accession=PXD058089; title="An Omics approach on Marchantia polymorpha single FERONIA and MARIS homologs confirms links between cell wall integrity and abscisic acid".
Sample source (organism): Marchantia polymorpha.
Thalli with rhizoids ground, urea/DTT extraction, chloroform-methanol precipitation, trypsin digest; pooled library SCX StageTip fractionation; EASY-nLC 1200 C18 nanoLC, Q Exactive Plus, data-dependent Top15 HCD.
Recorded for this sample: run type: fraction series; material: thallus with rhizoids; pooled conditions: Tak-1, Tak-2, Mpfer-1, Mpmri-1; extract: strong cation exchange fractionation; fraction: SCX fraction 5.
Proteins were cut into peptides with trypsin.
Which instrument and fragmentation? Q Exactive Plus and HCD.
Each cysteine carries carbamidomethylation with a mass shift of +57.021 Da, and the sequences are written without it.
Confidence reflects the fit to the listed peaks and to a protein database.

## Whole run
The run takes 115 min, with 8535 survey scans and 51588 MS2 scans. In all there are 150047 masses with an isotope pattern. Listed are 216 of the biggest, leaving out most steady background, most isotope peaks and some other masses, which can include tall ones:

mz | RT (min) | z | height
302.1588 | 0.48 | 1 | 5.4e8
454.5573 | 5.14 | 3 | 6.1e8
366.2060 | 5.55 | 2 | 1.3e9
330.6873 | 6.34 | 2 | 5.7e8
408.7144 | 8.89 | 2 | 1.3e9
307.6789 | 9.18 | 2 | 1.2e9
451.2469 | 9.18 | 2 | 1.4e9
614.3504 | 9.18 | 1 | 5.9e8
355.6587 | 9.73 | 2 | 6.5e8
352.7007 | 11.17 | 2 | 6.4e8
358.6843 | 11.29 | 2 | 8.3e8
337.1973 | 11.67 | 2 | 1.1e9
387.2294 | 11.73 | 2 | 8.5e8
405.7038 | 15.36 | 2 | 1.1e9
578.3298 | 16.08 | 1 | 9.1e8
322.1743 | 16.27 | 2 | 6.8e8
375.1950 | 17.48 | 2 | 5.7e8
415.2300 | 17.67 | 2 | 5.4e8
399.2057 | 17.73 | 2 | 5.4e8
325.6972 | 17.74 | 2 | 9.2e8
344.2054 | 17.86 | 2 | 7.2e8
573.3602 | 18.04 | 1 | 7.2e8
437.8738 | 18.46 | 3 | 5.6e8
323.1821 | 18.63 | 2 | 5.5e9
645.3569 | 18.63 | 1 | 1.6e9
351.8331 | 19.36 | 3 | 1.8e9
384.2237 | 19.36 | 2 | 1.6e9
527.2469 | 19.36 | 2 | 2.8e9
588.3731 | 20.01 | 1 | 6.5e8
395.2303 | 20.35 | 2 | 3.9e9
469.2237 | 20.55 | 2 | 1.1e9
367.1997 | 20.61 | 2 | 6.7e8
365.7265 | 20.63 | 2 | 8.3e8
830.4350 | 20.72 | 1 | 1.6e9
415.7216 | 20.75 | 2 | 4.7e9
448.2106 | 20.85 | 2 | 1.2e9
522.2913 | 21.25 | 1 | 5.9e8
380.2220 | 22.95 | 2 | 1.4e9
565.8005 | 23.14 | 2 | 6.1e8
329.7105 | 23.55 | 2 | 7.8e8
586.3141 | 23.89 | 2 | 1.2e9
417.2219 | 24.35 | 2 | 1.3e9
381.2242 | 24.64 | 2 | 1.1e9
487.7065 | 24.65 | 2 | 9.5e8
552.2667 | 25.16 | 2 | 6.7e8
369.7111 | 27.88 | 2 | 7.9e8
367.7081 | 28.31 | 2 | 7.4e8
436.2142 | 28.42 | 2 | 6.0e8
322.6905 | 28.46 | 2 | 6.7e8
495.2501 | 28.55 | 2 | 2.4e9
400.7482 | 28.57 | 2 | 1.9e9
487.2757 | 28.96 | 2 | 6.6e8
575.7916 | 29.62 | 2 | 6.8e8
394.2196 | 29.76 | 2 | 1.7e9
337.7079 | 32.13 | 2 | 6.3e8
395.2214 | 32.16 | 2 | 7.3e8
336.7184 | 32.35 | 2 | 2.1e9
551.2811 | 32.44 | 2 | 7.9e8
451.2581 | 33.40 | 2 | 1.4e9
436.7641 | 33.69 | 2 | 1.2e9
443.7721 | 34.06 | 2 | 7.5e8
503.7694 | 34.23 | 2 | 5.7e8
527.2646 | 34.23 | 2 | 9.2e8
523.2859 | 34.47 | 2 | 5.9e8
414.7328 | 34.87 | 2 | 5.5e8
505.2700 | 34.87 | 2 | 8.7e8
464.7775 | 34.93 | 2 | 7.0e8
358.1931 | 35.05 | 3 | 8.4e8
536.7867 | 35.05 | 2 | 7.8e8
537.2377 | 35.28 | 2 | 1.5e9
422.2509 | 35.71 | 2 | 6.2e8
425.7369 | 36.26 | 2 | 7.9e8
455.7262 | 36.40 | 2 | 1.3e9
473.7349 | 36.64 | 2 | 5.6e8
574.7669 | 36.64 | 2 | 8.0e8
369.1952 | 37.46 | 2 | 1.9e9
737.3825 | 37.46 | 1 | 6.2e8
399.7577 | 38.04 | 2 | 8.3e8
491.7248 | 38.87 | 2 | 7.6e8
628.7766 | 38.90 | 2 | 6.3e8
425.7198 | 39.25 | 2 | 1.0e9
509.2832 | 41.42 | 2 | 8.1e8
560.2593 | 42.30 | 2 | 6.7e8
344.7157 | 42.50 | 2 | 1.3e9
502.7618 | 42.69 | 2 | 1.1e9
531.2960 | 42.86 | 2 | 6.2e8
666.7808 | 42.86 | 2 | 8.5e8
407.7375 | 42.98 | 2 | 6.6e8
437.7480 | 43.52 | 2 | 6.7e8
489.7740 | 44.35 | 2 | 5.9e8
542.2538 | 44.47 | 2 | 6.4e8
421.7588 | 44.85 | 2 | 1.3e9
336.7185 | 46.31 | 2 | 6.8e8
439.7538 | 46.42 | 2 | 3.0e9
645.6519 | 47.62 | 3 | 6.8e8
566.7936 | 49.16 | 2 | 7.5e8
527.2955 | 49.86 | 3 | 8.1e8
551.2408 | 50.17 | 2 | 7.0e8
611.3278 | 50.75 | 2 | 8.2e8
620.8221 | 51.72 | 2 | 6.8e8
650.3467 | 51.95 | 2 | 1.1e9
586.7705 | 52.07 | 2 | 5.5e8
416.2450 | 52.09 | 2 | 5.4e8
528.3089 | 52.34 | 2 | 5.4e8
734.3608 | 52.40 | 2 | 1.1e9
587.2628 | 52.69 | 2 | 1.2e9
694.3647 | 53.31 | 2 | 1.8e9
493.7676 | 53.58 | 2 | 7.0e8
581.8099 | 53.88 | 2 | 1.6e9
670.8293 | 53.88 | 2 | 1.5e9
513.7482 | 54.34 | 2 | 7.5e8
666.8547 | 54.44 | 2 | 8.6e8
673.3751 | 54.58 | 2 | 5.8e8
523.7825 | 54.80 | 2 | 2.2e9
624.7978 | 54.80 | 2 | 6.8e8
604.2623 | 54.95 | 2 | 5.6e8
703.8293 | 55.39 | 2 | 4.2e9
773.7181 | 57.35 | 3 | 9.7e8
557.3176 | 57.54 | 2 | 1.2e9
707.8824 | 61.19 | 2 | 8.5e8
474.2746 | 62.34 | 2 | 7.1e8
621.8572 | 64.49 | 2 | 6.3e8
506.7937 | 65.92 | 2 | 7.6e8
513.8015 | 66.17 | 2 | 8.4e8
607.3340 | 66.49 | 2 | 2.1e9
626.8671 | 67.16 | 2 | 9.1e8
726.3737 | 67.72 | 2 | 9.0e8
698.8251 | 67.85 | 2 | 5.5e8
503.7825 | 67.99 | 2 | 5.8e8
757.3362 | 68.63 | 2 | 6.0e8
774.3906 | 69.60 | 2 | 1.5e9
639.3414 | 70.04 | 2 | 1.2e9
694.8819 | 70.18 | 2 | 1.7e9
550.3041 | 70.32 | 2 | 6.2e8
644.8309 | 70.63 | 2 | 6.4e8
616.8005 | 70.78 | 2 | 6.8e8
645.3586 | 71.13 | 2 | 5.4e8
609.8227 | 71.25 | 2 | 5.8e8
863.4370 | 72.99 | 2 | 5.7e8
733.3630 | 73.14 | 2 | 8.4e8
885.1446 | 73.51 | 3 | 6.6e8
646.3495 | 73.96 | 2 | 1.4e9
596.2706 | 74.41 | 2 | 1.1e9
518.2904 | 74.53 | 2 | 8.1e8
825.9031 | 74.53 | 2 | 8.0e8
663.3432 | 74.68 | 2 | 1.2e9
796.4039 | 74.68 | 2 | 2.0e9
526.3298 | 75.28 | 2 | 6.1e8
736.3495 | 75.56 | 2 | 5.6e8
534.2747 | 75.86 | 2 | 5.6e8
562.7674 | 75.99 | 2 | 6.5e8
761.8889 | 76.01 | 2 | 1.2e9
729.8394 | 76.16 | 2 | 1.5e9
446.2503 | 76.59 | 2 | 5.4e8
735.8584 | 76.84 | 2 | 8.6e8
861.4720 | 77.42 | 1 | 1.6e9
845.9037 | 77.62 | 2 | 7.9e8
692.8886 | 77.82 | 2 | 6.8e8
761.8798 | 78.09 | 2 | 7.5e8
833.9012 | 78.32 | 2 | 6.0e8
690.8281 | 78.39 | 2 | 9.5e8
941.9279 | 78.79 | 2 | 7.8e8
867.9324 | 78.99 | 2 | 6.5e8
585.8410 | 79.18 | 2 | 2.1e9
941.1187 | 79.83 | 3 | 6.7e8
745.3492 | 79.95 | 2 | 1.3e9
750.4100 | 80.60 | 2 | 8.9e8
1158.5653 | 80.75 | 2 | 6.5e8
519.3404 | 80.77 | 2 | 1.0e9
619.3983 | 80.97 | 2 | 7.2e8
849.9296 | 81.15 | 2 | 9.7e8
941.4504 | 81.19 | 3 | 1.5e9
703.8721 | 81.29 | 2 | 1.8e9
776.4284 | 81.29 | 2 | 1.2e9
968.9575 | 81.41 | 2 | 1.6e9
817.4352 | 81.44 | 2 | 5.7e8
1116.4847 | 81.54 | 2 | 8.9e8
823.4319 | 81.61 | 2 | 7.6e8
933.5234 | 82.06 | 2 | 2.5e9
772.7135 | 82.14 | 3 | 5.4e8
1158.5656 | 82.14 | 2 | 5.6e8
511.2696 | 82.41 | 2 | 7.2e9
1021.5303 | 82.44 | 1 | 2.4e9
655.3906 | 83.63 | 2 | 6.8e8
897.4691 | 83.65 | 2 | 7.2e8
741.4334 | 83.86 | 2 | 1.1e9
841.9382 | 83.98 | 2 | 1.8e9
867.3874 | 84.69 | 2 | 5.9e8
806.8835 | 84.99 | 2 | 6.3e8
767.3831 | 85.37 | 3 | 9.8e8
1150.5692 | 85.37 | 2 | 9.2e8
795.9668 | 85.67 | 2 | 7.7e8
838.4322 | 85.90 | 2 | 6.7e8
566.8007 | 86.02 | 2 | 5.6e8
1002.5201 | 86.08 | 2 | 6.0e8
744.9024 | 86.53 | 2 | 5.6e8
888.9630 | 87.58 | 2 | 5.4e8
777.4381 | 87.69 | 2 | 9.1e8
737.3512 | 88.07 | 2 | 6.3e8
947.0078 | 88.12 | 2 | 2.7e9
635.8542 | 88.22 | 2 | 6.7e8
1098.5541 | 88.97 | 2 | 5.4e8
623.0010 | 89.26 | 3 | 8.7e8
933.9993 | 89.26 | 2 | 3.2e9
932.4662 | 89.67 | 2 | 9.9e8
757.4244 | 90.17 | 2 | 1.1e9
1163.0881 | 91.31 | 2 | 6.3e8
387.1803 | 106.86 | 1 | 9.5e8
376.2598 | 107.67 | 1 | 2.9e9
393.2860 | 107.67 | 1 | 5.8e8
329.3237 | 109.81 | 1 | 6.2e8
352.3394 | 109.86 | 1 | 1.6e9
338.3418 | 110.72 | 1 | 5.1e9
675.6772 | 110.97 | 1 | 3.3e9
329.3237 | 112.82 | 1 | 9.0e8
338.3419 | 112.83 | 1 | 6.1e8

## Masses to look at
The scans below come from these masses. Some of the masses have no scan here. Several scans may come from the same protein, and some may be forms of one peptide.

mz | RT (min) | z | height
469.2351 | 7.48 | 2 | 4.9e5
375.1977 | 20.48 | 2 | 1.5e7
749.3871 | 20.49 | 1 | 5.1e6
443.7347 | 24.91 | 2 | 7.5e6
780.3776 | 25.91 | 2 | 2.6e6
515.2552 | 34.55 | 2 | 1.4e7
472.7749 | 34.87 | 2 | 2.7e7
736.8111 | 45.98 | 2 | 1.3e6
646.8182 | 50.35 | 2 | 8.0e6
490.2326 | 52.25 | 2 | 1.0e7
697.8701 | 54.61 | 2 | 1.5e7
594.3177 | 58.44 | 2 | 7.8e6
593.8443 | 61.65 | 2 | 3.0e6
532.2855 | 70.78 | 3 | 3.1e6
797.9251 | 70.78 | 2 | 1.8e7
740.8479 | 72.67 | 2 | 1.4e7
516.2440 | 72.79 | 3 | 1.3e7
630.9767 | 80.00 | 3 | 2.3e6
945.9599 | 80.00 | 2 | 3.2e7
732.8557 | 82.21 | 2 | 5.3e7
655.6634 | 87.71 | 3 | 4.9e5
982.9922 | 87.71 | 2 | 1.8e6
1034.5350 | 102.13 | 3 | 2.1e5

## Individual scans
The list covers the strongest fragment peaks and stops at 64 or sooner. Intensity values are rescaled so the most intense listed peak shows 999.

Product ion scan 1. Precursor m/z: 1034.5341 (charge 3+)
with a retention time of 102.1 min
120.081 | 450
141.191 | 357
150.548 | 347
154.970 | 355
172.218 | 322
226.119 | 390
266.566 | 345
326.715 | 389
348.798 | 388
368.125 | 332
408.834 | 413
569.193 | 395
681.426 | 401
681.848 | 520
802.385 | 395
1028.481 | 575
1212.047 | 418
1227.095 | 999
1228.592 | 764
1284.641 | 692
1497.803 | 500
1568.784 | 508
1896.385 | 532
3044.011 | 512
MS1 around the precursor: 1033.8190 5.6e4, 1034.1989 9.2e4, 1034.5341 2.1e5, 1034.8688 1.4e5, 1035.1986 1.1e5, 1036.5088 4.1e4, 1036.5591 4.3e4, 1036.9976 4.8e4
Peak labels: none made
Possible peptides: no peptide assigned

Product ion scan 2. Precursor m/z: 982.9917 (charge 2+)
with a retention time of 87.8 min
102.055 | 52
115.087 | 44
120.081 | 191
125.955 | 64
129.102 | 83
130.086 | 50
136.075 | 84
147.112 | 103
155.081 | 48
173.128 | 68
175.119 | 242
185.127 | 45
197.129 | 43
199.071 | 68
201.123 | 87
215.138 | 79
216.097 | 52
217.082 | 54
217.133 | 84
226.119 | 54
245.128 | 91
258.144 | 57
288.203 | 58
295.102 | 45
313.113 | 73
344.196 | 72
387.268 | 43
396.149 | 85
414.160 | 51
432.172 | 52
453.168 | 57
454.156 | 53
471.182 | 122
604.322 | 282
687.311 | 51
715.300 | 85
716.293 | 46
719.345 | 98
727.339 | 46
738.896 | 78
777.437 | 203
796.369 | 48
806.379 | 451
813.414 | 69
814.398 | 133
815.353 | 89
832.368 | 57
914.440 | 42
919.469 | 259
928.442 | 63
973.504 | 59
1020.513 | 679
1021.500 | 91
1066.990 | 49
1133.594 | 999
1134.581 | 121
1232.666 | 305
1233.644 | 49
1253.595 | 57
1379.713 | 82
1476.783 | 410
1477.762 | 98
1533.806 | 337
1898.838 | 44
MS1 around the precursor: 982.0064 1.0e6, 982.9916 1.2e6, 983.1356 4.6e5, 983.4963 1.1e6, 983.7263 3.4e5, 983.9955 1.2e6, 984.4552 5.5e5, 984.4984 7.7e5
Peak labels:
* 102.055 = a_1
* 120.081 = imm F
* 155.081 = int GP
* 173.128 = int LS-CO
* 175.119 = y_1
* 197.129 = int LT-H2O
* 199.071 = b_2-H2O
* 201.123 = int LS
* 215.138 = int LT
* 216.097 = int NT
* 217.082 = b_2
* 217.133 = int PF-CO
* 245.128 = int PF
* 288.203 = y_2
* 313.113 = b_3-H2O
* 344.196 = int PFV
* 387.268 = y_3
* 414.160 = b_4-H2O
* 432.172 = b_4
* 471.182 = b_5-H2O
* 604.322 = y_5
* 715.300 = b_7-H2O
* 716.293 = b_7-NH3
* 719.345 = y_6
* 738.896 = y_13^2
* 806.379 = y_7
* 815.353 = b_8-NH3
* 919.469 = y_8
* 928.442 = b_9-NH3
* 1020.513 = y_9
* 1133.594 = y_10
* 1232.666 = y_11
* 1476.783 = y_13
* 1533.806 = y_14
Possible peptides: {"ESNTGPFVLTLSDGCVLR": "99%"}
Protein: FAD-binding domain-containing protein (AXG93_291s1230, A0A176VHK1)

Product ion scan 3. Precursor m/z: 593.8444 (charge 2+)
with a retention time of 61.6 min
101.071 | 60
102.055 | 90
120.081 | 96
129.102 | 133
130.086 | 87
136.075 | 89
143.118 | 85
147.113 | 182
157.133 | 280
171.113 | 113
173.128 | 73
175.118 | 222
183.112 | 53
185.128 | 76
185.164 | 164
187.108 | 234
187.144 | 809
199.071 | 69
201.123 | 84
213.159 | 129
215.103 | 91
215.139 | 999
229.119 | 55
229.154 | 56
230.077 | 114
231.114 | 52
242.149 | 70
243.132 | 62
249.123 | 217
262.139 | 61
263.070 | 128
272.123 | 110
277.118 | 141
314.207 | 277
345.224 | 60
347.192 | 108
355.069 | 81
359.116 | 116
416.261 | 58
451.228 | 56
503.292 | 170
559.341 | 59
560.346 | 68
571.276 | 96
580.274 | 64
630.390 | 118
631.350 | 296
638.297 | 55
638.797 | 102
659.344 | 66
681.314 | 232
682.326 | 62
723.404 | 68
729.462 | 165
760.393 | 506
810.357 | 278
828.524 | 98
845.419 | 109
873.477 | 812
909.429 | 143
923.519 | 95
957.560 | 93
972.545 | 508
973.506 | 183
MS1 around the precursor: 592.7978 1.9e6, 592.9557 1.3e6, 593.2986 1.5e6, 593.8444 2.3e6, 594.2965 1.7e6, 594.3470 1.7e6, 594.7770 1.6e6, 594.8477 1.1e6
Peak labels:
* 101.071 = imm Q
* 102.055 = imm E
* 143.118 = int GL-CO
* 171.113 = int GL
* 175.118 = y_1
* 185.164 = int LV-CO
* 187.144 = a_2
* 213.159 = int LV
* 215.139 = b_2
* 242.149 = int AGL
* 243.132 = int LE
* 314.207 = b_3
* 345.224 = y_3
* 416.261 = y_4
* 503.292 = y_5
* 631.350 = y_6
* 760.393 = y_7
* 873.477 = y_8
* 972.545 = y_9
Possible peptides: {"TLVLEQSAGLR": "99%"}
Protein: FAD-binding domain-containing protein (AXG93_291s1230, A0A176VHK1)

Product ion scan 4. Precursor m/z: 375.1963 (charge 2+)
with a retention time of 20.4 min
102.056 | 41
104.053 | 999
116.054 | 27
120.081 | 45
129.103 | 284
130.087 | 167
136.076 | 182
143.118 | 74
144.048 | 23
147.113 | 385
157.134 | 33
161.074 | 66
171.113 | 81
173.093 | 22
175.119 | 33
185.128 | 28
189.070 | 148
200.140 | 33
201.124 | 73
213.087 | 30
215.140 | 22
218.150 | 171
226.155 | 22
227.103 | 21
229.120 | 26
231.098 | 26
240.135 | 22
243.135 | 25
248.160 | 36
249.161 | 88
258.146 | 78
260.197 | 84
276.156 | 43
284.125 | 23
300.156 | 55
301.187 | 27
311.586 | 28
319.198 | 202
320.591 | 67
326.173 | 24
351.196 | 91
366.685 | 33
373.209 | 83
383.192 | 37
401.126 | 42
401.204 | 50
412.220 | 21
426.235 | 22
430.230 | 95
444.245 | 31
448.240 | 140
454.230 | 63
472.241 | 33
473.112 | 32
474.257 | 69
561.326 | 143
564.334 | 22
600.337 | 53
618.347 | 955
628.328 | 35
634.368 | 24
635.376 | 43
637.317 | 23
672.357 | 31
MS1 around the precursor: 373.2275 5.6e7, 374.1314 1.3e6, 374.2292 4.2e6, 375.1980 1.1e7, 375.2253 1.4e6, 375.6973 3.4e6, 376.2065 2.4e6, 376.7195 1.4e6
Peak labels:
* 102.056 = imm E
* 104.053 = imm M
* 129.103 = y_1-H2O
* 130.087 = y_1-NH3
* 143.118 = int GL-CO
* 147.113 = y_1
* 161.074 = a_2
* 171.113 = int GL
* 173.093 = int TA
* 189.070 = b_2
* 200.140 = y_2-H2O
* 201.124 = y_2-NH3
* 213.087 = int ET-H2O
* 215.140 = int LE-CO
* 218.150 = y_2
* 231.098 = int ET
* 243.135 = int LE
* 300.156 = int GLE
* 301.187 = y_3-H2O
* 319.198 = y_3
* 366.685 = parent-NH3^2
* 401.204 = int GLET
* 430.230 = y_4-H2O
* 448.240 = y_4
* 561.326 = y_5
* 600.337 = y_6-H2O
* 618.347 = y_6
Possible peptides: {"MGLETAK": "99%"}
Protein: 4-hydroxy-tetrahydrodipicolinate reductase (Mp_1g15270, A0AAF6AQE8)

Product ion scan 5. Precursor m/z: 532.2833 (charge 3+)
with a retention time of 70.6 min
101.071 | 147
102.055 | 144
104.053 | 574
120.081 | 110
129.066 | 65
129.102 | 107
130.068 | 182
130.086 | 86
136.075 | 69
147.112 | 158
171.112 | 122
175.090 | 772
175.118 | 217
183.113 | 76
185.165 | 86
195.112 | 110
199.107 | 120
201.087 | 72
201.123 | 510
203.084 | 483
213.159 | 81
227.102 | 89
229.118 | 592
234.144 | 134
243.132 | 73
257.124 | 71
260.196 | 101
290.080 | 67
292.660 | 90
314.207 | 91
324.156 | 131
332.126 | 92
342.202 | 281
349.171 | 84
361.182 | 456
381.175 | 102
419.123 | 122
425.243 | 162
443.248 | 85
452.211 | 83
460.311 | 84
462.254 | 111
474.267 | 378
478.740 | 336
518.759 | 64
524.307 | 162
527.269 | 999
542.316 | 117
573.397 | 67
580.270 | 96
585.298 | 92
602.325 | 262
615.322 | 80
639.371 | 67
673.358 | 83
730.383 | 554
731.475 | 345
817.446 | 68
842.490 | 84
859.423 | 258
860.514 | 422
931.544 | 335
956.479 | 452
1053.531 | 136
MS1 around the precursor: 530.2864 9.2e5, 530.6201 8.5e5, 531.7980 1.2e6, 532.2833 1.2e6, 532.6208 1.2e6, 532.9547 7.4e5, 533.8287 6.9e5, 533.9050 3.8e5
Peak labels:
* 101.071 = imm Q
* 102.055 = imm E
* 129.066 = int GA
* 171.112 = int IG
* 175.118 = y_1
* 185.165 = int LV-CO
* 195.112 = int PP
* 199.107 = int TP
* 201.123 = a_2
* 213.159 = int LV
* 227.102 = int PE
* 229.118 = b_2
* 243.132 = int EL
* 257.124 = int GAQ
* 292.660 = y_5-H2O^2
* 314.207 = a_3
* 324.156 = int PPE
* 342.202 = b_3
* 361.182 = y_3
* 381.175 = int PPEG
* 443.248 = int ELVT
* 452.211 = int PPEGA
* 474.267 = y_4
* 478.740 = y_9^2
* 518.759 = y_10-NH3^2
* 524.307 = b_5-H2O
* 527.269 = y_10^2
* 542.316 = b_5
* 580.270 = int PPEGAQ
* 585.298 = y_5-NH3
* 602.325 = y_5
* 639.371 = b_6
* 673.358 = y_6
* 730.383 = y_7
* 859.423 = y_8
* 956.479 = y_9
* 1053.531 = y_10
Possible peptides: {"VELVTPPEGAQIGER": "90%"}
Protein: methionine--tRNA ligase (Mp_6g20530, A0AAF6BU74)
Probable second peptide in the scan: MAEGTLSLLK [z=2] - y_1 147.112, b_2 203.084, y_2 260.196, b_3 332.126, y_4 460.311, y_5 573.397, y_9 931.544

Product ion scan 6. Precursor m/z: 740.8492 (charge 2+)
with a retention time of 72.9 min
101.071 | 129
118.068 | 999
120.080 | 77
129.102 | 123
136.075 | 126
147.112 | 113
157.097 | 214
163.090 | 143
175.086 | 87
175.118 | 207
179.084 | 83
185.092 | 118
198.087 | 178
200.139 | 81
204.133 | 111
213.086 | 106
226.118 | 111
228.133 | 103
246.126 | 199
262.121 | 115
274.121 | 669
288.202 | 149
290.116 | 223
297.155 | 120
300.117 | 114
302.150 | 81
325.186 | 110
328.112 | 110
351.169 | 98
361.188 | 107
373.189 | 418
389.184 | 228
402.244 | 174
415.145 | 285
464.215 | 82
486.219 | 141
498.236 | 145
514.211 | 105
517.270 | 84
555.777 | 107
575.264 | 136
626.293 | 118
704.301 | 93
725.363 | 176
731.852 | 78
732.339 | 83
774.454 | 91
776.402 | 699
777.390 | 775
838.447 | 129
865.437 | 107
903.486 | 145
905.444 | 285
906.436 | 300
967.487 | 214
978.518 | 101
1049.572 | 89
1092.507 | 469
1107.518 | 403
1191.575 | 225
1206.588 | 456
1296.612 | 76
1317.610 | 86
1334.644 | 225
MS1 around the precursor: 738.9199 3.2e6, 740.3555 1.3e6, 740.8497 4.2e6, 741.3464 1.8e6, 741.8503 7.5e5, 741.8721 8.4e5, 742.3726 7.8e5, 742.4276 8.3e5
Peak labels:
* 101.071 = imm Q
* 120.080 = imm F
* 129.102 = y_1-H2O
* 147.112 = y_1
* 157.097 = a_2
* 185.092 = b_2
* 204.133 = y_2
* 300.117 = b_3
* 351.169 = y_3
* 415.145 = b_4
* 486.219 = a_5
* 498.236 = y_4
* 514.211 = b_5
* 626.293 = y_5
* 725.363 = y_6
* 731.852 = parent-H2O^2
* 732.339 = parent-NH3^2
* 774.454 = y_7-CH4SO
* 838.447 = y_7
* 903.486 = y_8-CH4SO
* 967.487 = y_8
* 1296.612 = y_11
Possible peptides: {"SPDDVELVQFM(ox)GK": "90%"}
Protein: methionine--tRNA ligase (Mp_6g20530, A0AAF6BU74)

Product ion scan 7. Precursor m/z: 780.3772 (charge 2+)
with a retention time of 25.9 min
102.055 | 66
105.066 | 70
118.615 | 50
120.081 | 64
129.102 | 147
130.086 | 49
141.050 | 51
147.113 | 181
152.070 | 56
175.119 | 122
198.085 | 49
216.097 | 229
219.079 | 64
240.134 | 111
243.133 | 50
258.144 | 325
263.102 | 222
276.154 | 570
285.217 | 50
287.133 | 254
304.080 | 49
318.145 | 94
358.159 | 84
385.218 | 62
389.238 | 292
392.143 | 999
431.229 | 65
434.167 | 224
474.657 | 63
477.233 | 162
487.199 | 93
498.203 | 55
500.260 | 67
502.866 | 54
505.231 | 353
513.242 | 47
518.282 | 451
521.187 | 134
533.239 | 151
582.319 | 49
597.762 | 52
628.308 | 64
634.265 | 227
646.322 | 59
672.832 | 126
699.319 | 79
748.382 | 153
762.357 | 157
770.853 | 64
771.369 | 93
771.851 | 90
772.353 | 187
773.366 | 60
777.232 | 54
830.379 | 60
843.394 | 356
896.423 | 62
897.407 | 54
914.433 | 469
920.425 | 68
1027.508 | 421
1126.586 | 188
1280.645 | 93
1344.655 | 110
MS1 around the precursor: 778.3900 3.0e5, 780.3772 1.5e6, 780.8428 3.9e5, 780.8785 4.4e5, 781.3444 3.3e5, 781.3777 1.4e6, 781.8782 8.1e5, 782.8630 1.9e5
Peak labels:
* 129.102 = y_1-H2O
* 130.086 = y_1-NH3
* 147.113 = y_1
* 198.085 = b_2-H2O
* 216.097 = b_2
* 287.133 = b_3
* 318.145 = int AM(ox)V
* 385.218 = y_3
* 431.229 = int AM(ox)VL
* 434.167 = b_4
* 533.239 = b_5
* 628.308 = b_6-H2O
* 646.322 = b_6
* 672.832 = y_13^2
* 748.382 = parent-CH4SO^2
* 771.369 = parent-H2O^2
* 771.851 = parent-NH3^2
* 772.353 = y_7
* 843.394 = y_8
* 896.423 = y_9-H2O
* 897.407 = y_9-NH3
* 914.433 = y_9
* 1027.508 = y_10
* 1126.586 = y_11
* 1344.655 = y_13
Possible peptides: {"SQAM(ox)VLAASNADHTK": "99%"}
Protein: methionine--tRNA ligase (Mp_6g20530, A0AAF6BU74)

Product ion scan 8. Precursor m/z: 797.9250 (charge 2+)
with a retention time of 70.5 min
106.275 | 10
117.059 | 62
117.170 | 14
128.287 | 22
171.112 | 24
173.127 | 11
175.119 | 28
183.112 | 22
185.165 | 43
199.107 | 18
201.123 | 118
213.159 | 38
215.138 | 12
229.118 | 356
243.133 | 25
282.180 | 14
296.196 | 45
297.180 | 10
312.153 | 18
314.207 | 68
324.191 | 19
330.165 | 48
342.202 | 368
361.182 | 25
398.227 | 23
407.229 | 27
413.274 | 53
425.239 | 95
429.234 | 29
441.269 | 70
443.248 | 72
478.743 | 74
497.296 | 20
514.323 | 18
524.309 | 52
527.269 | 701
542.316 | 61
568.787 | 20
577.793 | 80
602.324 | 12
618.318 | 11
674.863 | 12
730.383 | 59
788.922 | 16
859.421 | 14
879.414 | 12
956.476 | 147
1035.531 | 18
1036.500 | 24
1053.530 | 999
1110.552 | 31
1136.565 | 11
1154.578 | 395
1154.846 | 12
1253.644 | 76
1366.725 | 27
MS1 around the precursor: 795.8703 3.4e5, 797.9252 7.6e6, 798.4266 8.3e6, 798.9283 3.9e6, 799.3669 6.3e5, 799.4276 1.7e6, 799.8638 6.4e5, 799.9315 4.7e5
The same neutral mass as scan 5, at another charge and at about the same time. The peaks in common include that scan's y_3, y_5, y_7, y_8, y_9, y_9^2, y_10 and y_10^2.
Peak labels:
* 171.112 = int IG
* 175.119 = y_1
* 185.165 = int LV-CO
* 199.107 = int TP
* 201.123 = a_2
* 213.159 = int LV
* 215.138 = int EL-CO
* 229.118 = b_2
* 243.133 = int EL
* 314.207 = a_3
* 324.191 = b_3-H2O
* 342.202 = b_3
* 361.182 = y_3
* 413.274 = a_4
* 441.269 = b_4
* 443.248 = int ELVT
* 478.743 = y_9^2
* 514.323 = a_5
* 524.309 = b_5-H2O
* 527.269 = y_10^2
* 542.316 = b_5
* 568.787 = y_11-H2O^2
* 577.793 = y_11^2
* 602.324 = y_5
* 618.318 = y_12-H2O^2
* 674.863 = y_13-H2O^2
* 730.383 = y_7
* 788.922 = parent-H2O^2
* 859.421 = y_8
* 956.476 = y_9
* 1036.500 = y_10-NH3
* 1053.530 = y_10
* 1136.565 = y_11-H2O
* 1154.578 = y_11
* 1253.644 = y_12
* 1366.725 = y_13
Possible peptides: {"VELVTPPEGAQIGER": "99%"}
Protein: methionine--tRNA ligase (Mp_6g20530, A0AAF6BU74)

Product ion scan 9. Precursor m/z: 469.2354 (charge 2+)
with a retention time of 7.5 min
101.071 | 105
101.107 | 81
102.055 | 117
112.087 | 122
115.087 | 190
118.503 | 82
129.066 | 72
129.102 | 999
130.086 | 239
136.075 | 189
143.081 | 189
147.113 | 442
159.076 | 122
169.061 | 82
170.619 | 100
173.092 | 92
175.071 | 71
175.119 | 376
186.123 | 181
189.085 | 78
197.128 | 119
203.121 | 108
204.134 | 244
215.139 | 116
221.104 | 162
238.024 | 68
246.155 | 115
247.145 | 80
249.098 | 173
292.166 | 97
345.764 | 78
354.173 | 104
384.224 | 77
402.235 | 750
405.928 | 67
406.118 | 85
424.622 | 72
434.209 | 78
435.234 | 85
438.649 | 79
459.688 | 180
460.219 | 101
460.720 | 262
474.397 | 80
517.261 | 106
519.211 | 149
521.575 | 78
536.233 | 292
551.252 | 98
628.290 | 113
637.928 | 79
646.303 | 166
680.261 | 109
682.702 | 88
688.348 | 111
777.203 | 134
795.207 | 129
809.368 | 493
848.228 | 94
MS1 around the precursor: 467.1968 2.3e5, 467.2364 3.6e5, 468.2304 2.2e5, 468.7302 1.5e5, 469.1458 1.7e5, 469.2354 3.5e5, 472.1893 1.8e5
Peak labels:
* 101.107 = a_1
* 102.055 = imm E
* 129.102 = y_1-H2O
* 130.086 = y_1-NH3
* 136.075 = imm Y
* 147.113 = y_1
* 186.123 = y_2-H2O
* 204.134 = y_2
* 292.166 = b_2
* 384.224 = y_4-H2O
* 402.235 = y_4
* 460.720 = parent-NH3^2
* 517.261 = y_5
* 519.211 = b_4-NH3
* 536.233 = b_4
* 628.290 = y_6-H2O
* 646.303 = y_6
* 809.368 = y_7
Possible peptides: {"KYEDPTGK": "99%"}
Protein: Strictosidine synthase conserved region domain-containing protein (AXG93_1593s1400, A0A176WNJ3)

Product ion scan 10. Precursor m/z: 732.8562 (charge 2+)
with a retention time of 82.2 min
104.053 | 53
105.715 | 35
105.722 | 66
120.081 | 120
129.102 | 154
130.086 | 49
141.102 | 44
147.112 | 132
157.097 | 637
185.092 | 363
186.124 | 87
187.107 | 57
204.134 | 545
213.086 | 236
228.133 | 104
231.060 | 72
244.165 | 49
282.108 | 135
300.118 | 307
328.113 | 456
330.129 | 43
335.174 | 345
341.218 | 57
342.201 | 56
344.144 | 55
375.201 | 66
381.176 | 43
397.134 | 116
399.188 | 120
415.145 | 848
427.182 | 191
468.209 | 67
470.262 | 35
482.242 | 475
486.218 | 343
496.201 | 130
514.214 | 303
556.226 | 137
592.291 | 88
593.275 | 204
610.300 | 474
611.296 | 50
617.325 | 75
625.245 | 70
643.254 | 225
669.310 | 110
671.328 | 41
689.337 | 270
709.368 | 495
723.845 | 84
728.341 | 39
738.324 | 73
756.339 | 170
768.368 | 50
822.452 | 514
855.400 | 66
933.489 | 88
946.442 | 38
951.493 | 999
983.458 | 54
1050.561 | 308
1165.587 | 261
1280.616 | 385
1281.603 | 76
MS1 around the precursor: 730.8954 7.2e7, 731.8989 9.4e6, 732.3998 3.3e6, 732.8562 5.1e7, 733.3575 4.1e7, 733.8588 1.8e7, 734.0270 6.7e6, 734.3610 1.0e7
Relative to scan 6, the neutral mass is about 15.99 Da lighter. Recurring here: that scan's b_2, b_3, b_4, b_5, y_1 and y_2. Shifted by that mass: scan 6's y_3 to 335.174, y_4 to 482.242, y_5 to 610.300, y_6 to 709.368, y_7 to 822.452.
Peak labels:
* 104.053 = imm M
* 120.081 = imm F
* 129.102 = y_1-H2O
* 130.086 = y_1-NH3
* 147.112 = y_1
* 157.097 = a_2
* 185.092 = b_2
* 186.124 = y_2-H2O
* 187.107 = y_2-NH3
* 204.134 = y_2
* 213.086 = int PD
* 228.133 = int VQ
* 231.060 = int DD
* 282.108 = b_3-H2O
* 300.118 = b_3
* 328.113 = int PDD
* 330.129 = int DDV
* 335.174 = y_3
* 341.218 = int LVQ
* 342.201 = int VEL
* 344.144 = int DVE
* 375.201 = int VQF
* 397.134 = b_4-H2O
* 415.145 = b_4
* 427.182 = int PDDV
* 470.262 = int ELVQ
* 482.242 = y_4
* 486.218 = a_5
* 496.201 = b_5-H2O
* 514.214 = b_5
* 556.226 = int PDDVE
* 593.275 = y_5-NH3
* 610.300 = y_5
* 625.245 = b_6-H2O
* 643.254 = b_6
* 669.310 = int PDDVEL
* 689.337 = y_12^2
* 709.368 = y_6
* 723.845 = parent-H2O^2
* 728.341 = a_7
* 738.324 = b_7-H2O
* 756.339 = b_7
* 822.452 = y_7
* 855.400 = b_8
* 933.489 = y_8-H2O
* 951.493 = y_8
* 983.458 = b_9
* 1050.561 = y_9
* 1165.587 = y_10
* 1280.616 = y_11
Possible peptides: {"SPDDVELVQFMGK": "99%"}
Protein: methionine--tRNA ligase (Mp_6g20530, A0AAF6BU74)

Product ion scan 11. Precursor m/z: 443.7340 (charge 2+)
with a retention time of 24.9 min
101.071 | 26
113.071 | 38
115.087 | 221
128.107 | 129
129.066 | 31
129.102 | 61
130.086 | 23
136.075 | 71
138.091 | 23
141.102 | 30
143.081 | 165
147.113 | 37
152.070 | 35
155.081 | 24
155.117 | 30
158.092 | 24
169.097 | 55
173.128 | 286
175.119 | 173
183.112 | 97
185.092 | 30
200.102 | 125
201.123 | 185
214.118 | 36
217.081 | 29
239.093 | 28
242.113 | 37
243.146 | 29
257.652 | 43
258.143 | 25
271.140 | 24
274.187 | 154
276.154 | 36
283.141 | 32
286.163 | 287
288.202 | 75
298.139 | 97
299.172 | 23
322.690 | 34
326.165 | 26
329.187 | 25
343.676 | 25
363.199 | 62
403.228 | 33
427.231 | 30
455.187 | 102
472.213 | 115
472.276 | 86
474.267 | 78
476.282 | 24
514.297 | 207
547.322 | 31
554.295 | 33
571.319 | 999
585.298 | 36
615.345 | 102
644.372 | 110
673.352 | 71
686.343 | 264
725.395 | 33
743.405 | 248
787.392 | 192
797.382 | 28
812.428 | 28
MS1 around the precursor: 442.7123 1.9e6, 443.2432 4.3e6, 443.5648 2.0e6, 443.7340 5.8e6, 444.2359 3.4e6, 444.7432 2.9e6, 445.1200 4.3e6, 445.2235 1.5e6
Peak labels:
* 141.102 = int PA-CO
* 158.092 = y_1-NH3
* 169.097 = int PA
* 173.128 = a_2
* 175.119 = y_1
* 183.112 = b_2-H2O
* 201.123 = b_2
* 217.081 = int TD
* 274.187 = y_2
* 286.163 = y_5^2
* 298.139 = b_3-H2O
* 343.676 = y_6^2
* 403.228 = y_3
* 474.267 = y_4
* 554.295 = y_5-NH3
* 571.319 = y_5
* 686.343 = y_6
* 787.392 = y_7
Possible peptides: {"VTDPAEVR": "99%"}
Protein: FAD-binding domain-containing protein (AXG93_291s1230, A0A176VHK1)

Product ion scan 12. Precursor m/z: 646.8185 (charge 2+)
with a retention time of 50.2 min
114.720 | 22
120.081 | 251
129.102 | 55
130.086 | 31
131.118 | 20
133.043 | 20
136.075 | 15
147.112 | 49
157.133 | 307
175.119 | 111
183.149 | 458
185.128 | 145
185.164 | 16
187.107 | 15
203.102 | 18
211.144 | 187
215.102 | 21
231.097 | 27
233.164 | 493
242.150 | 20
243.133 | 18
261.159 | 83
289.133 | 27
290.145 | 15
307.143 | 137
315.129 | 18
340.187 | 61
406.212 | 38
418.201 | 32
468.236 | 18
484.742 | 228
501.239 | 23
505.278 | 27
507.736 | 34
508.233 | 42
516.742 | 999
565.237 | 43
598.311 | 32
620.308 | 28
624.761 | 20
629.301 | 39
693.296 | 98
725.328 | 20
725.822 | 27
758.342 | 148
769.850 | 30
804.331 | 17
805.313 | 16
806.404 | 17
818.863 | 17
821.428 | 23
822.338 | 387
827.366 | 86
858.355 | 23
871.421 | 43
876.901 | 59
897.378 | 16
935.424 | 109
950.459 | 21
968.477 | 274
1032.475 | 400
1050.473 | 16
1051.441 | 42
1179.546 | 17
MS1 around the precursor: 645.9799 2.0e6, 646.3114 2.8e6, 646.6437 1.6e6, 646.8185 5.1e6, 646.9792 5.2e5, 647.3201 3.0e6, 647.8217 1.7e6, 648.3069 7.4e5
Peak labels:
* 120.081 = imm F
* 175.119 = y_1
* 183.149 = int IP-CO
* 211.144 = int IP
* 233.164 = a_2
* 243.133 = int IE
* 261.159 = b_2
* 290.145 = y_2
* 340.187 = int PIE
* 418.201 = y_3
* 484.742 = y_8-CH4SO^2
* 501.239 = y_4-CH4SO
* 507.736 = y_8-H2O^2
* 508.233 = y_8-NH3^2
* 516.742 = y_8^2
* 565.237 = y_4
* 629.301 = y_5-CH4SO
* 693.296 = y_5
* 758.342 = y_6-CH4SO
* 804.331 = y_6-H2O
* 805.313 = y_6-NH3
* 822.338 = y_6
* 871.421 = y_7-CH4SO
* 935.424 = y_7
* 968.477 = y_8-CH4SO
* 1032.475 = y_8
Possible peptides: {"FIPIEQM(ox)QDR": "99%"}
Protein: methionine--tRNA ligase (Mp_6g20530, A0AAF6BU74)

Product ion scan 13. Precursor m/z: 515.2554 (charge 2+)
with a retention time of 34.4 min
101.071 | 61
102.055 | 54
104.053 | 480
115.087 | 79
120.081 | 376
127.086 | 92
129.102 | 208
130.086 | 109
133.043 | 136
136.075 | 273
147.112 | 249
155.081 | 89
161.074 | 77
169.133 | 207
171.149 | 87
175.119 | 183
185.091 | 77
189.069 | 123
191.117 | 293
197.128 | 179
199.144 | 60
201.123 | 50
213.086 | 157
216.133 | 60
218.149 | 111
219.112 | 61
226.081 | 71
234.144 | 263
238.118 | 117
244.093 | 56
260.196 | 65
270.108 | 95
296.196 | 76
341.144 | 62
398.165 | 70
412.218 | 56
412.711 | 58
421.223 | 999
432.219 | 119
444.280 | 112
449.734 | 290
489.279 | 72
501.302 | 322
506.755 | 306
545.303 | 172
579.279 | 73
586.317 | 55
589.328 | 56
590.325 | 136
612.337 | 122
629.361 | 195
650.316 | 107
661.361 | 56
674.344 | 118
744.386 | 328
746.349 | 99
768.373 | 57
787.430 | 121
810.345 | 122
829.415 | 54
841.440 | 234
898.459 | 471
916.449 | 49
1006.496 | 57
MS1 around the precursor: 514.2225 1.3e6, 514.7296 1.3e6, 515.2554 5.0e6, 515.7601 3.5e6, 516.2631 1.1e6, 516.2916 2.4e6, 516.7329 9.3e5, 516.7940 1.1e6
Peak labels:
* 101.071 = imm Q
* 104.053 = imm M
* 127.086 = int GP-CO
* 129.102 = y_1-H2O
* 130.086 = y_1-NH3
* 147.112 = y_1
* 155.081 = int GP
* 161.074 = a_2
* 185.091 = int PD-CO
* 189.069 = b_2
* 201.123 = int LS
* 213.086 = int PD
* 216.133 = y_2-H2O
* 234.144 = y_2
* 244.093 = int DQ
* 270.108 = int GPD
* 341.144 = int PDQ
* 398.165 = int GPDQ
* 412.218 = y_8-H2O^2
* 412.711 = y_8-NH3^2
* 421.223 = y_8^2
* 444.280 = y_4
* 449.734 = y_9^2
* 501.302 = y_5
* 612.337 = y_6-NH3
* 629.361 = y_6
* 744.386 = y_7
* 841.440 = y_8
* 898.459 = y_9
Possible peptides: {"MGPDQGPLSK": "99%"}
Protein: 4-hydroxy-tetrahydrodipicolinate reductase (Mp_1g15270, A0AAF6AQE8)

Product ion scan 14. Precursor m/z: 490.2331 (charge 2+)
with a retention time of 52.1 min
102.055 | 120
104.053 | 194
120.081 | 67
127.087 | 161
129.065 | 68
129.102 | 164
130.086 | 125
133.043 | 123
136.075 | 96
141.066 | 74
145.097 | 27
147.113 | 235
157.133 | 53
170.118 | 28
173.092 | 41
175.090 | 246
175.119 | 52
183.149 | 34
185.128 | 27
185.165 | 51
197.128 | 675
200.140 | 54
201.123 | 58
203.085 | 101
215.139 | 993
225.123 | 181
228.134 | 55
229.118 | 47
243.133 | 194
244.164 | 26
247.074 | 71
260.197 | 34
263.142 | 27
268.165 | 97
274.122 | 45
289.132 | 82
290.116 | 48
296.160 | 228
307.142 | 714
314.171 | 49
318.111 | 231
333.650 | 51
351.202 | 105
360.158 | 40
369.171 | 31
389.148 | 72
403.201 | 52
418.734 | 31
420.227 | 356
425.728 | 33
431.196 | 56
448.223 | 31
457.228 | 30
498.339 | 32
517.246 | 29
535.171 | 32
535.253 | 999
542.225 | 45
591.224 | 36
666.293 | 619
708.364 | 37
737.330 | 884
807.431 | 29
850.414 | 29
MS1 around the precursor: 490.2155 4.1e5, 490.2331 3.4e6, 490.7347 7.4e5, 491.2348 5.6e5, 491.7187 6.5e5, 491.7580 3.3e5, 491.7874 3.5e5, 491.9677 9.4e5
Peak labels:
* 102.055 = a_1
* 104.053 = imm M
* 129.102 = y_1-H2O
* 130.086 = y_1-NH3
* 133.043 = imm C(cam)
* 147.113 = y_1
* 157.133 = int LA-CO
* 175.090 = int AM-CO
* 185.128 = int LA
* 201.123 = int DL-CO
* 203.085 = int AM
* 215.139 = a_2
* 225.123 = b_2-H2O
* 229.118 = int DL
* 243.133 = b_2
* 247.074 = int MD
* 274.122 = int LC
* 289.132 = y_2-H2O
* 290.116 = y_2-NH3
* 296.160 = b_3-H2O
* 307.142 = y_2
* 314.171 = b_3
* 318.111 = int AMD
* 333.650 = y_5^2
* 360.158 = int MDL
* 369.171 = y_6^2
* 389.148 = int DLC
* 403.201 = y_3-NH3
* 420.227 = y_3
* 431.196 = int LAMD
* 517.246 = y_4-H2O
* 535.253 = y_4
* 542.225 = b_5-H2O
* 666.293 = y_5
* 737.330 = y_6
* 850.414 = y_7
Possible peptides: {"ELAMDLCK": "99%"}
Protein: 4-hydroxy-tetrahydrodipicolinate reductase (Mp_1g15270, A0AAF6AQE8)

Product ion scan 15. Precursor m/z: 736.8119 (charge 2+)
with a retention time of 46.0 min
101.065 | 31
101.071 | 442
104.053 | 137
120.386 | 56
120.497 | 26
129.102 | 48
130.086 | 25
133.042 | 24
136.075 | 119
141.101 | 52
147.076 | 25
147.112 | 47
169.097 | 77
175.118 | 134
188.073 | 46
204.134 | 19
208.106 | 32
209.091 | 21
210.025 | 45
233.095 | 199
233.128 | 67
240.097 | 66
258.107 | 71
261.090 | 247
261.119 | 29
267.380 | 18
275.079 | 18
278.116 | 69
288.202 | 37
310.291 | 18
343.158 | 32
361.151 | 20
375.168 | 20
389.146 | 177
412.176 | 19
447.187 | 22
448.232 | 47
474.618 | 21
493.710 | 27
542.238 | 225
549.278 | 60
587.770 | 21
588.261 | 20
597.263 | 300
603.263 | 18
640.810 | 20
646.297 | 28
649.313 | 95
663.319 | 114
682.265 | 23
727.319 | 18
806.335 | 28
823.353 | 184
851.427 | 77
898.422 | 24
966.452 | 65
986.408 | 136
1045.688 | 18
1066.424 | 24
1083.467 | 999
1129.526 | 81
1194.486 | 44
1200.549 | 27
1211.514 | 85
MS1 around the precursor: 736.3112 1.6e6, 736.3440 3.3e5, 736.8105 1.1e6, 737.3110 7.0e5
Peak labels:
* 101.071 = imm Q
* 104.053 = imm M
* 133.042 = imm C(cam)
* 136.075 = imm Y
* 175.118 = y_1
* 233.095 = a_2
* 240.097 = int EQ-H2O
* 258.107 = int EQ
* 261.090 = b_2
* 275.079 = int CN
* 288.202 = y_2
* 361.151 = a_3
* 375.168 = int TCL
* 389.146 = b_3
* 412.176 = y_6^2
* 448.232 = y_3
* 493.710 = y_7^2
* 542.238 = y_8^2
* 549.278 = y_4
* 597.263 = y_9-H2O^2
* 646.297 = y_5-NH3
* 663.319 = y_5
* 806.335 = y_6-NH3
* 823.353 = y_6
* 986.408 = y_7
* 1066.424 = y_8-NH3
* 1083.467 = y_8
* 1194.486 = y_9-NH3
* 1211.514 = y_9
Possible peptides: {"MEQPYCNTCLR as its M+1 isotope": "99%"}
Protein: methionine--tRNA ligase (Mp_6g20530, A0AAF6BU74)

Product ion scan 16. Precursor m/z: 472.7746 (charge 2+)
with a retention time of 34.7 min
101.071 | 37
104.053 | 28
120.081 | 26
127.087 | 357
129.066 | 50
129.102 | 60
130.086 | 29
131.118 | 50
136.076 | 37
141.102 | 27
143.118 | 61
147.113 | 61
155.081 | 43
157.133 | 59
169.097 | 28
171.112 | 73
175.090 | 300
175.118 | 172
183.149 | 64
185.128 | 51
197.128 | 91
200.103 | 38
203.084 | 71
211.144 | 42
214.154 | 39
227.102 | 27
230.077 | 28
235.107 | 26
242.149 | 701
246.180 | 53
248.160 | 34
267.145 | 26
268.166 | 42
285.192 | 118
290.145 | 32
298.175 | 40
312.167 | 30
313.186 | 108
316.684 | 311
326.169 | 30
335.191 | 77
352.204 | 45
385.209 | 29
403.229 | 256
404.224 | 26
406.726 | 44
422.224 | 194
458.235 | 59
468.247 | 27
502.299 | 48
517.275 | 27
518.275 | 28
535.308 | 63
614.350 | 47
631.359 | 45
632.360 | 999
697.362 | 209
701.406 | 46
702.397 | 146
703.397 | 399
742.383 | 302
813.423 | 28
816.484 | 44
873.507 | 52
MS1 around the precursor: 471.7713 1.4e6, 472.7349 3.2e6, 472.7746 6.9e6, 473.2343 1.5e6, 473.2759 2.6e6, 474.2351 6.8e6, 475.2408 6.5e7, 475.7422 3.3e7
Peak labels:
* 101.071 = a_2
* 129.066 = b_2
* 129.102 = y_1-H2O
* 130.086 = y_1-NH3
* 141.102 = int AP-CO
* 143.118 = int GL-CO
* 147.113 = y_1
* 157.133 = int LA-CO
* 169.097 = int AP
* 171.112 = int GL
* 183.149 = int PI-CO
* 185.128 = int LA
* 211.144 = int PI
* 214.154 = a_3
* 242.149 = b_3
* 248.160 = y_2
* 285.192 = a_4
* 298.175 = int PIS
* 313.186 = b_4
* 316.684 = y_6^2
* 335.191 = y_3
* 352.204 = y_7^2
* 385.209 = int PISS
* 422.224 = y_4
* 535.308 = y_5
* 614.350 = y_6-H2O
* 632.360 = y_6
* 703.397 = y_7
* 816.484 = y_8
* 873.507 = y_9
Possible peptides: {"AGLAPISSTK": "99%"}
Protein: FAD-binding domain-containing protein (AXG93_291s1230, A0A176VHK1)

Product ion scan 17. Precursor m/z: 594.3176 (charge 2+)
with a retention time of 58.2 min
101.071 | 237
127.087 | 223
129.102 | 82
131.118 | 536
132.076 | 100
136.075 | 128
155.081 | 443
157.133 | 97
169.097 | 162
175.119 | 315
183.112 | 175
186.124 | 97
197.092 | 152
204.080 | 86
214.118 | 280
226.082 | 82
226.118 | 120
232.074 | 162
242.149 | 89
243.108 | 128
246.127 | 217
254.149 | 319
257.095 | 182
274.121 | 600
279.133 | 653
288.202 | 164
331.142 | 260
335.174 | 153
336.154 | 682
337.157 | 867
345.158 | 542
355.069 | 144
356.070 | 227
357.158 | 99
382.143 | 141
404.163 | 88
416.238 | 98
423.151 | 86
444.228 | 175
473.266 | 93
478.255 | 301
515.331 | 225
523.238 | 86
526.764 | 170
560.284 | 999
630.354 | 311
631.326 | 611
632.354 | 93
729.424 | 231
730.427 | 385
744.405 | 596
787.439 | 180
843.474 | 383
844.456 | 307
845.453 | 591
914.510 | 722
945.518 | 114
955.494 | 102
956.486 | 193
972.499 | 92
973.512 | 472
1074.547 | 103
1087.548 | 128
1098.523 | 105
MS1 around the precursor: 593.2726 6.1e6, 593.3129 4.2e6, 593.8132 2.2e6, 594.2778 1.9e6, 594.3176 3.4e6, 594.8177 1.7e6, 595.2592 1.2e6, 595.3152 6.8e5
Peak labels:
* 101.071 = imm Q
* 129.102 = y_1-H2O
* 186.124 = y_2-H2O
* 246.127 = a_2
* 274.121 = b_2
* 331.142 = int CAV
* 335.174 = y_3
* 345.158 = b_3
* 357.158 = int PQM
* 444.228 = b_4
* 560.284 = y_5
* 631.326 = y_6
* 744.405 = y_7
* 843.474 = y_8
* 914.510 = y_9
* 1074.547 = y_10
Possible peptides: {"ICAVIAPQMGK": "99%"}
Protein: 4-hydroxy-tetrahydrodipicolinate reductase (Mp_1g15270, A0AAF6AQE8)
Probable second peptide in the scan: VNQDVDNLLR [z=2] - y_1 175.119, b_2 214.118, y_2 288.202, y_4 515.331, y_5 630.354, y_6 729.424, y_7 844.456

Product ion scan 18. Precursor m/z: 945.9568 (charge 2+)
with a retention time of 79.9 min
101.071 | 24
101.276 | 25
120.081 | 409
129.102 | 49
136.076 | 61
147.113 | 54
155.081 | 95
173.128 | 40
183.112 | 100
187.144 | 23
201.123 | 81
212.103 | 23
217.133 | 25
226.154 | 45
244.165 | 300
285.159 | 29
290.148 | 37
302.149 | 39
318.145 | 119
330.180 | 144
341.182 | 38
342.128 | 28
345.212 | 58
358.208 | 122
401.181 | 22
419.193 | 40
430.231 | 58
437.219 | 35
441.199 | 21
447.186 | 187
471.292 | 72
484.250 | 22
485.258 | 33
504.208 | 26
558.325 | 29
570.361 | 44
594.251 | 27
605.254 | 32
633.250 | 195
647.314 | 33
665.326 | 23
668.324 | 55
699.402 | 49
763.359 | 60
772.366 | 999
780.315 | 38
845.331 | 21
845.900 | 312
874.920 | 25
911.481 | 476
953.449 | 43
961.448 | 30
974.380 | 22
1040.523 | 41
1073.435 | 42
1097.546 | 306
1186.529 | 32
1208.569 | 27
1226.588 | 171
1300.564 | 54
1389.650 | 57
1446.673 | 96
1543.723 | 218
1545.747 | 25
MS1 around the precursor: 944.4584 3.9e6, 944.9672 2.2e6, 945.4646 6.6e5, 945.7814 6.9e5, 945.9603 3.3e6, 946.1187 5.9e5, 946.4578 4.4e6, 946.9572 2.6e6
Peak labels:
* 120.081 = imm F
* 129.102 = y_1-H2O
* 136.076 = imm Y
* 147.113 = y_1
* 155.081 = int PG
* 173.128 = a_2
* 183.112 = b_2-H2O
* 201.123 = b_2
* 212.103 = int NP
* 226.154 = y_2-H2O
* 244.165 = y_2
* 302.149 = int FPG
* 318.145 = int PGY
* 330.180 = b_3-H2O
* 341.182 = y_3-NH3
* 342.128 = int EPD
* 358.208 = y_3
* 441.199 = int PDEV
* 447.186 = int PGYE
* 471.292 = y_4
* 484.250 = b_5-H2O
* 504.208 = int PGYEG
* 570.361 = y_5
* 633.250 = int PGYEGE
* 647.314 = b_6-H2O
* 665.326 = b_6
* 668.324 = int PDEVLN
* 699.402 = y_6
* 763.359 = y_14-H2O^2
* 772.366 = y_14^2
* 845.900 = y_15^2
* 911.481 = y_8
* 1040.523 = y_9
* 1097.546 = y_10
* 1208.569 = y_11-H2O
* 1226.588 = y_11
* 1389.650 = y_12
* 1446.673 = y_13
* 1543.723 = y_14
Possible peptides: {"VTFPGYEGEPDEVLNPK": "99%"}
Protein: methionine--tRNA ligase (Mp_6g20530, A0AAF6BU74)

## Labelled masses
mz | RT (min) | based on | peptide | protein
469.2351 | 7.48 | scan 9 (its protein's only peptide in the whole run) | KYEDPTGK | Strictosidine synthase conserved region domain-containing protein (A0A176WNJ3) (rests on one peptide)
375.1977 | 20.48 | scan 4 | MGLETAK | 4-hydroxy-tetrahydrodipicolinate reductase (A0AAF6AQE8)
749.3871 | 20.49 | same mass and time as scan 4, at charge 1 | MGLETAK | 4-hydroxy-tetrahydrodipicolinate reductase (A0AAF6AQE8)
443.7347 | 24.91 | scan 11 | VTDPAEVR | FAD-binding domain-containing protein (A0A176VHK1)
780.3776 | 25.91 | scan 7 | SQAM(ox)VLAASNADHTK | methionine--tRNA ligase (A0AAF6BU74)
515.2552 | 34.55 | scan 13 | MGPDQGPLSK | 4-hydroxy-tetrahydrodipicolinate reductase (A0AAF6AQE8)
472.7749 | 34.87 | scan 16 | AGLAPISSTK | FAD-binding domain-containing protein (A0A176VHK1)
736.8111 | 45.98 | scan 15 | MEQPYCNTCLR as its M+1 isotope | methionine--tRNA ligase (A0AAF6BU74)
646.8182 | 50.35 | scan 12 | FIPIEQM(ox)QDR | methionine--tRNA ligase (A0AAF6BU74)
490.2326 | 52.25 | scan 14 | ELAMDLCK | 4-hydroxy-tetrahydrodipicolinate reductase (A0AAF6AQE8)
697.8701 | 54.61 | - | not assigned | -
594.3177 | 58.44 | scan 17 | ICAVIAPQMGK | 4-hydroxy-tetrahydrodipicolinate reductase (A0AAF6AQE8)
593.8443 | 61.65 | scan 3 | TLVLEQSAGLR | FAD-binding domain-containing protein (A0A176VHK1)
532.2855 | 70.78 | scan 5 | VELVTPPEGAQIGER | methionine--tRNA ligase (A0AAF6BU74)
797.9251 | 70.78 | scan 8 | VELVTPPEGAQIGER | methionine--tRNA ligase (A0AAF6BU74)
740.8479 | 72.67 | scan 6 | SPDDVELVQFM(ox)GK | methionine--tRNA ligase (A0AAF6BU74)
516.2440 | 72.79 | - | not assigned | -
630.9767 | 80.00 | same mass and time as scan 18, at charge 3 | VTFPGYEGEPDEVLNPK | methionine--tRNA ligase (A0AAF6BU74)
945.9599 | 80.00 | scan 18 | VTFPGYEGEPDEVLNPK | methionine--tRNA ligase (A0AAF6BU74)
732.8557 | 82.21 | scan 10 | SPDDVELVQFMGK | methionine--tRNA ligase (A0AAF6BU74)
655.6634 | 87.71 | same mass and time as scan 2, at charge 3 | ESNTGPFVLTLSDGCVLR | FAD-binding domain-containing protein (A0A176VHK1)
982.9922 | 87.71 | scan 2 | ESNTGPFVLTLSDGCVLR | FAD-binding domain-containing protein (A0A176VHK1)
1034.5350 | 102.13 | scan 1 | not assigned | -

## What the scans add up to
- Scans 2, 3, 11 and 16: 4 peptides of FAD-binding domain-containing protein (AXG93_291s1230, A0A176VHK1). These scans cover residues 124-134, 227-244, 301-310 and 326-333 of its 505 residues.
- Scans 4, 13, 14 and 17: 4 peptides of 4-hydroxy-tetrahydrodipicolinate reductase (Mp_1g15270, A0AAF6AQE8). These scans cover residues 90-96, 114-123, 140-147 and 199-209 of its 360 residues.
- Scans 5, 6, 7, 8, 10, 12, 15 and 18: 6 peptides of methionine--tRNA ligase (Mp_6g20530, A0AAF6BU74). These scans cover residues 162-172, 322-334, 708-717 and 735-781 of its 825 residues.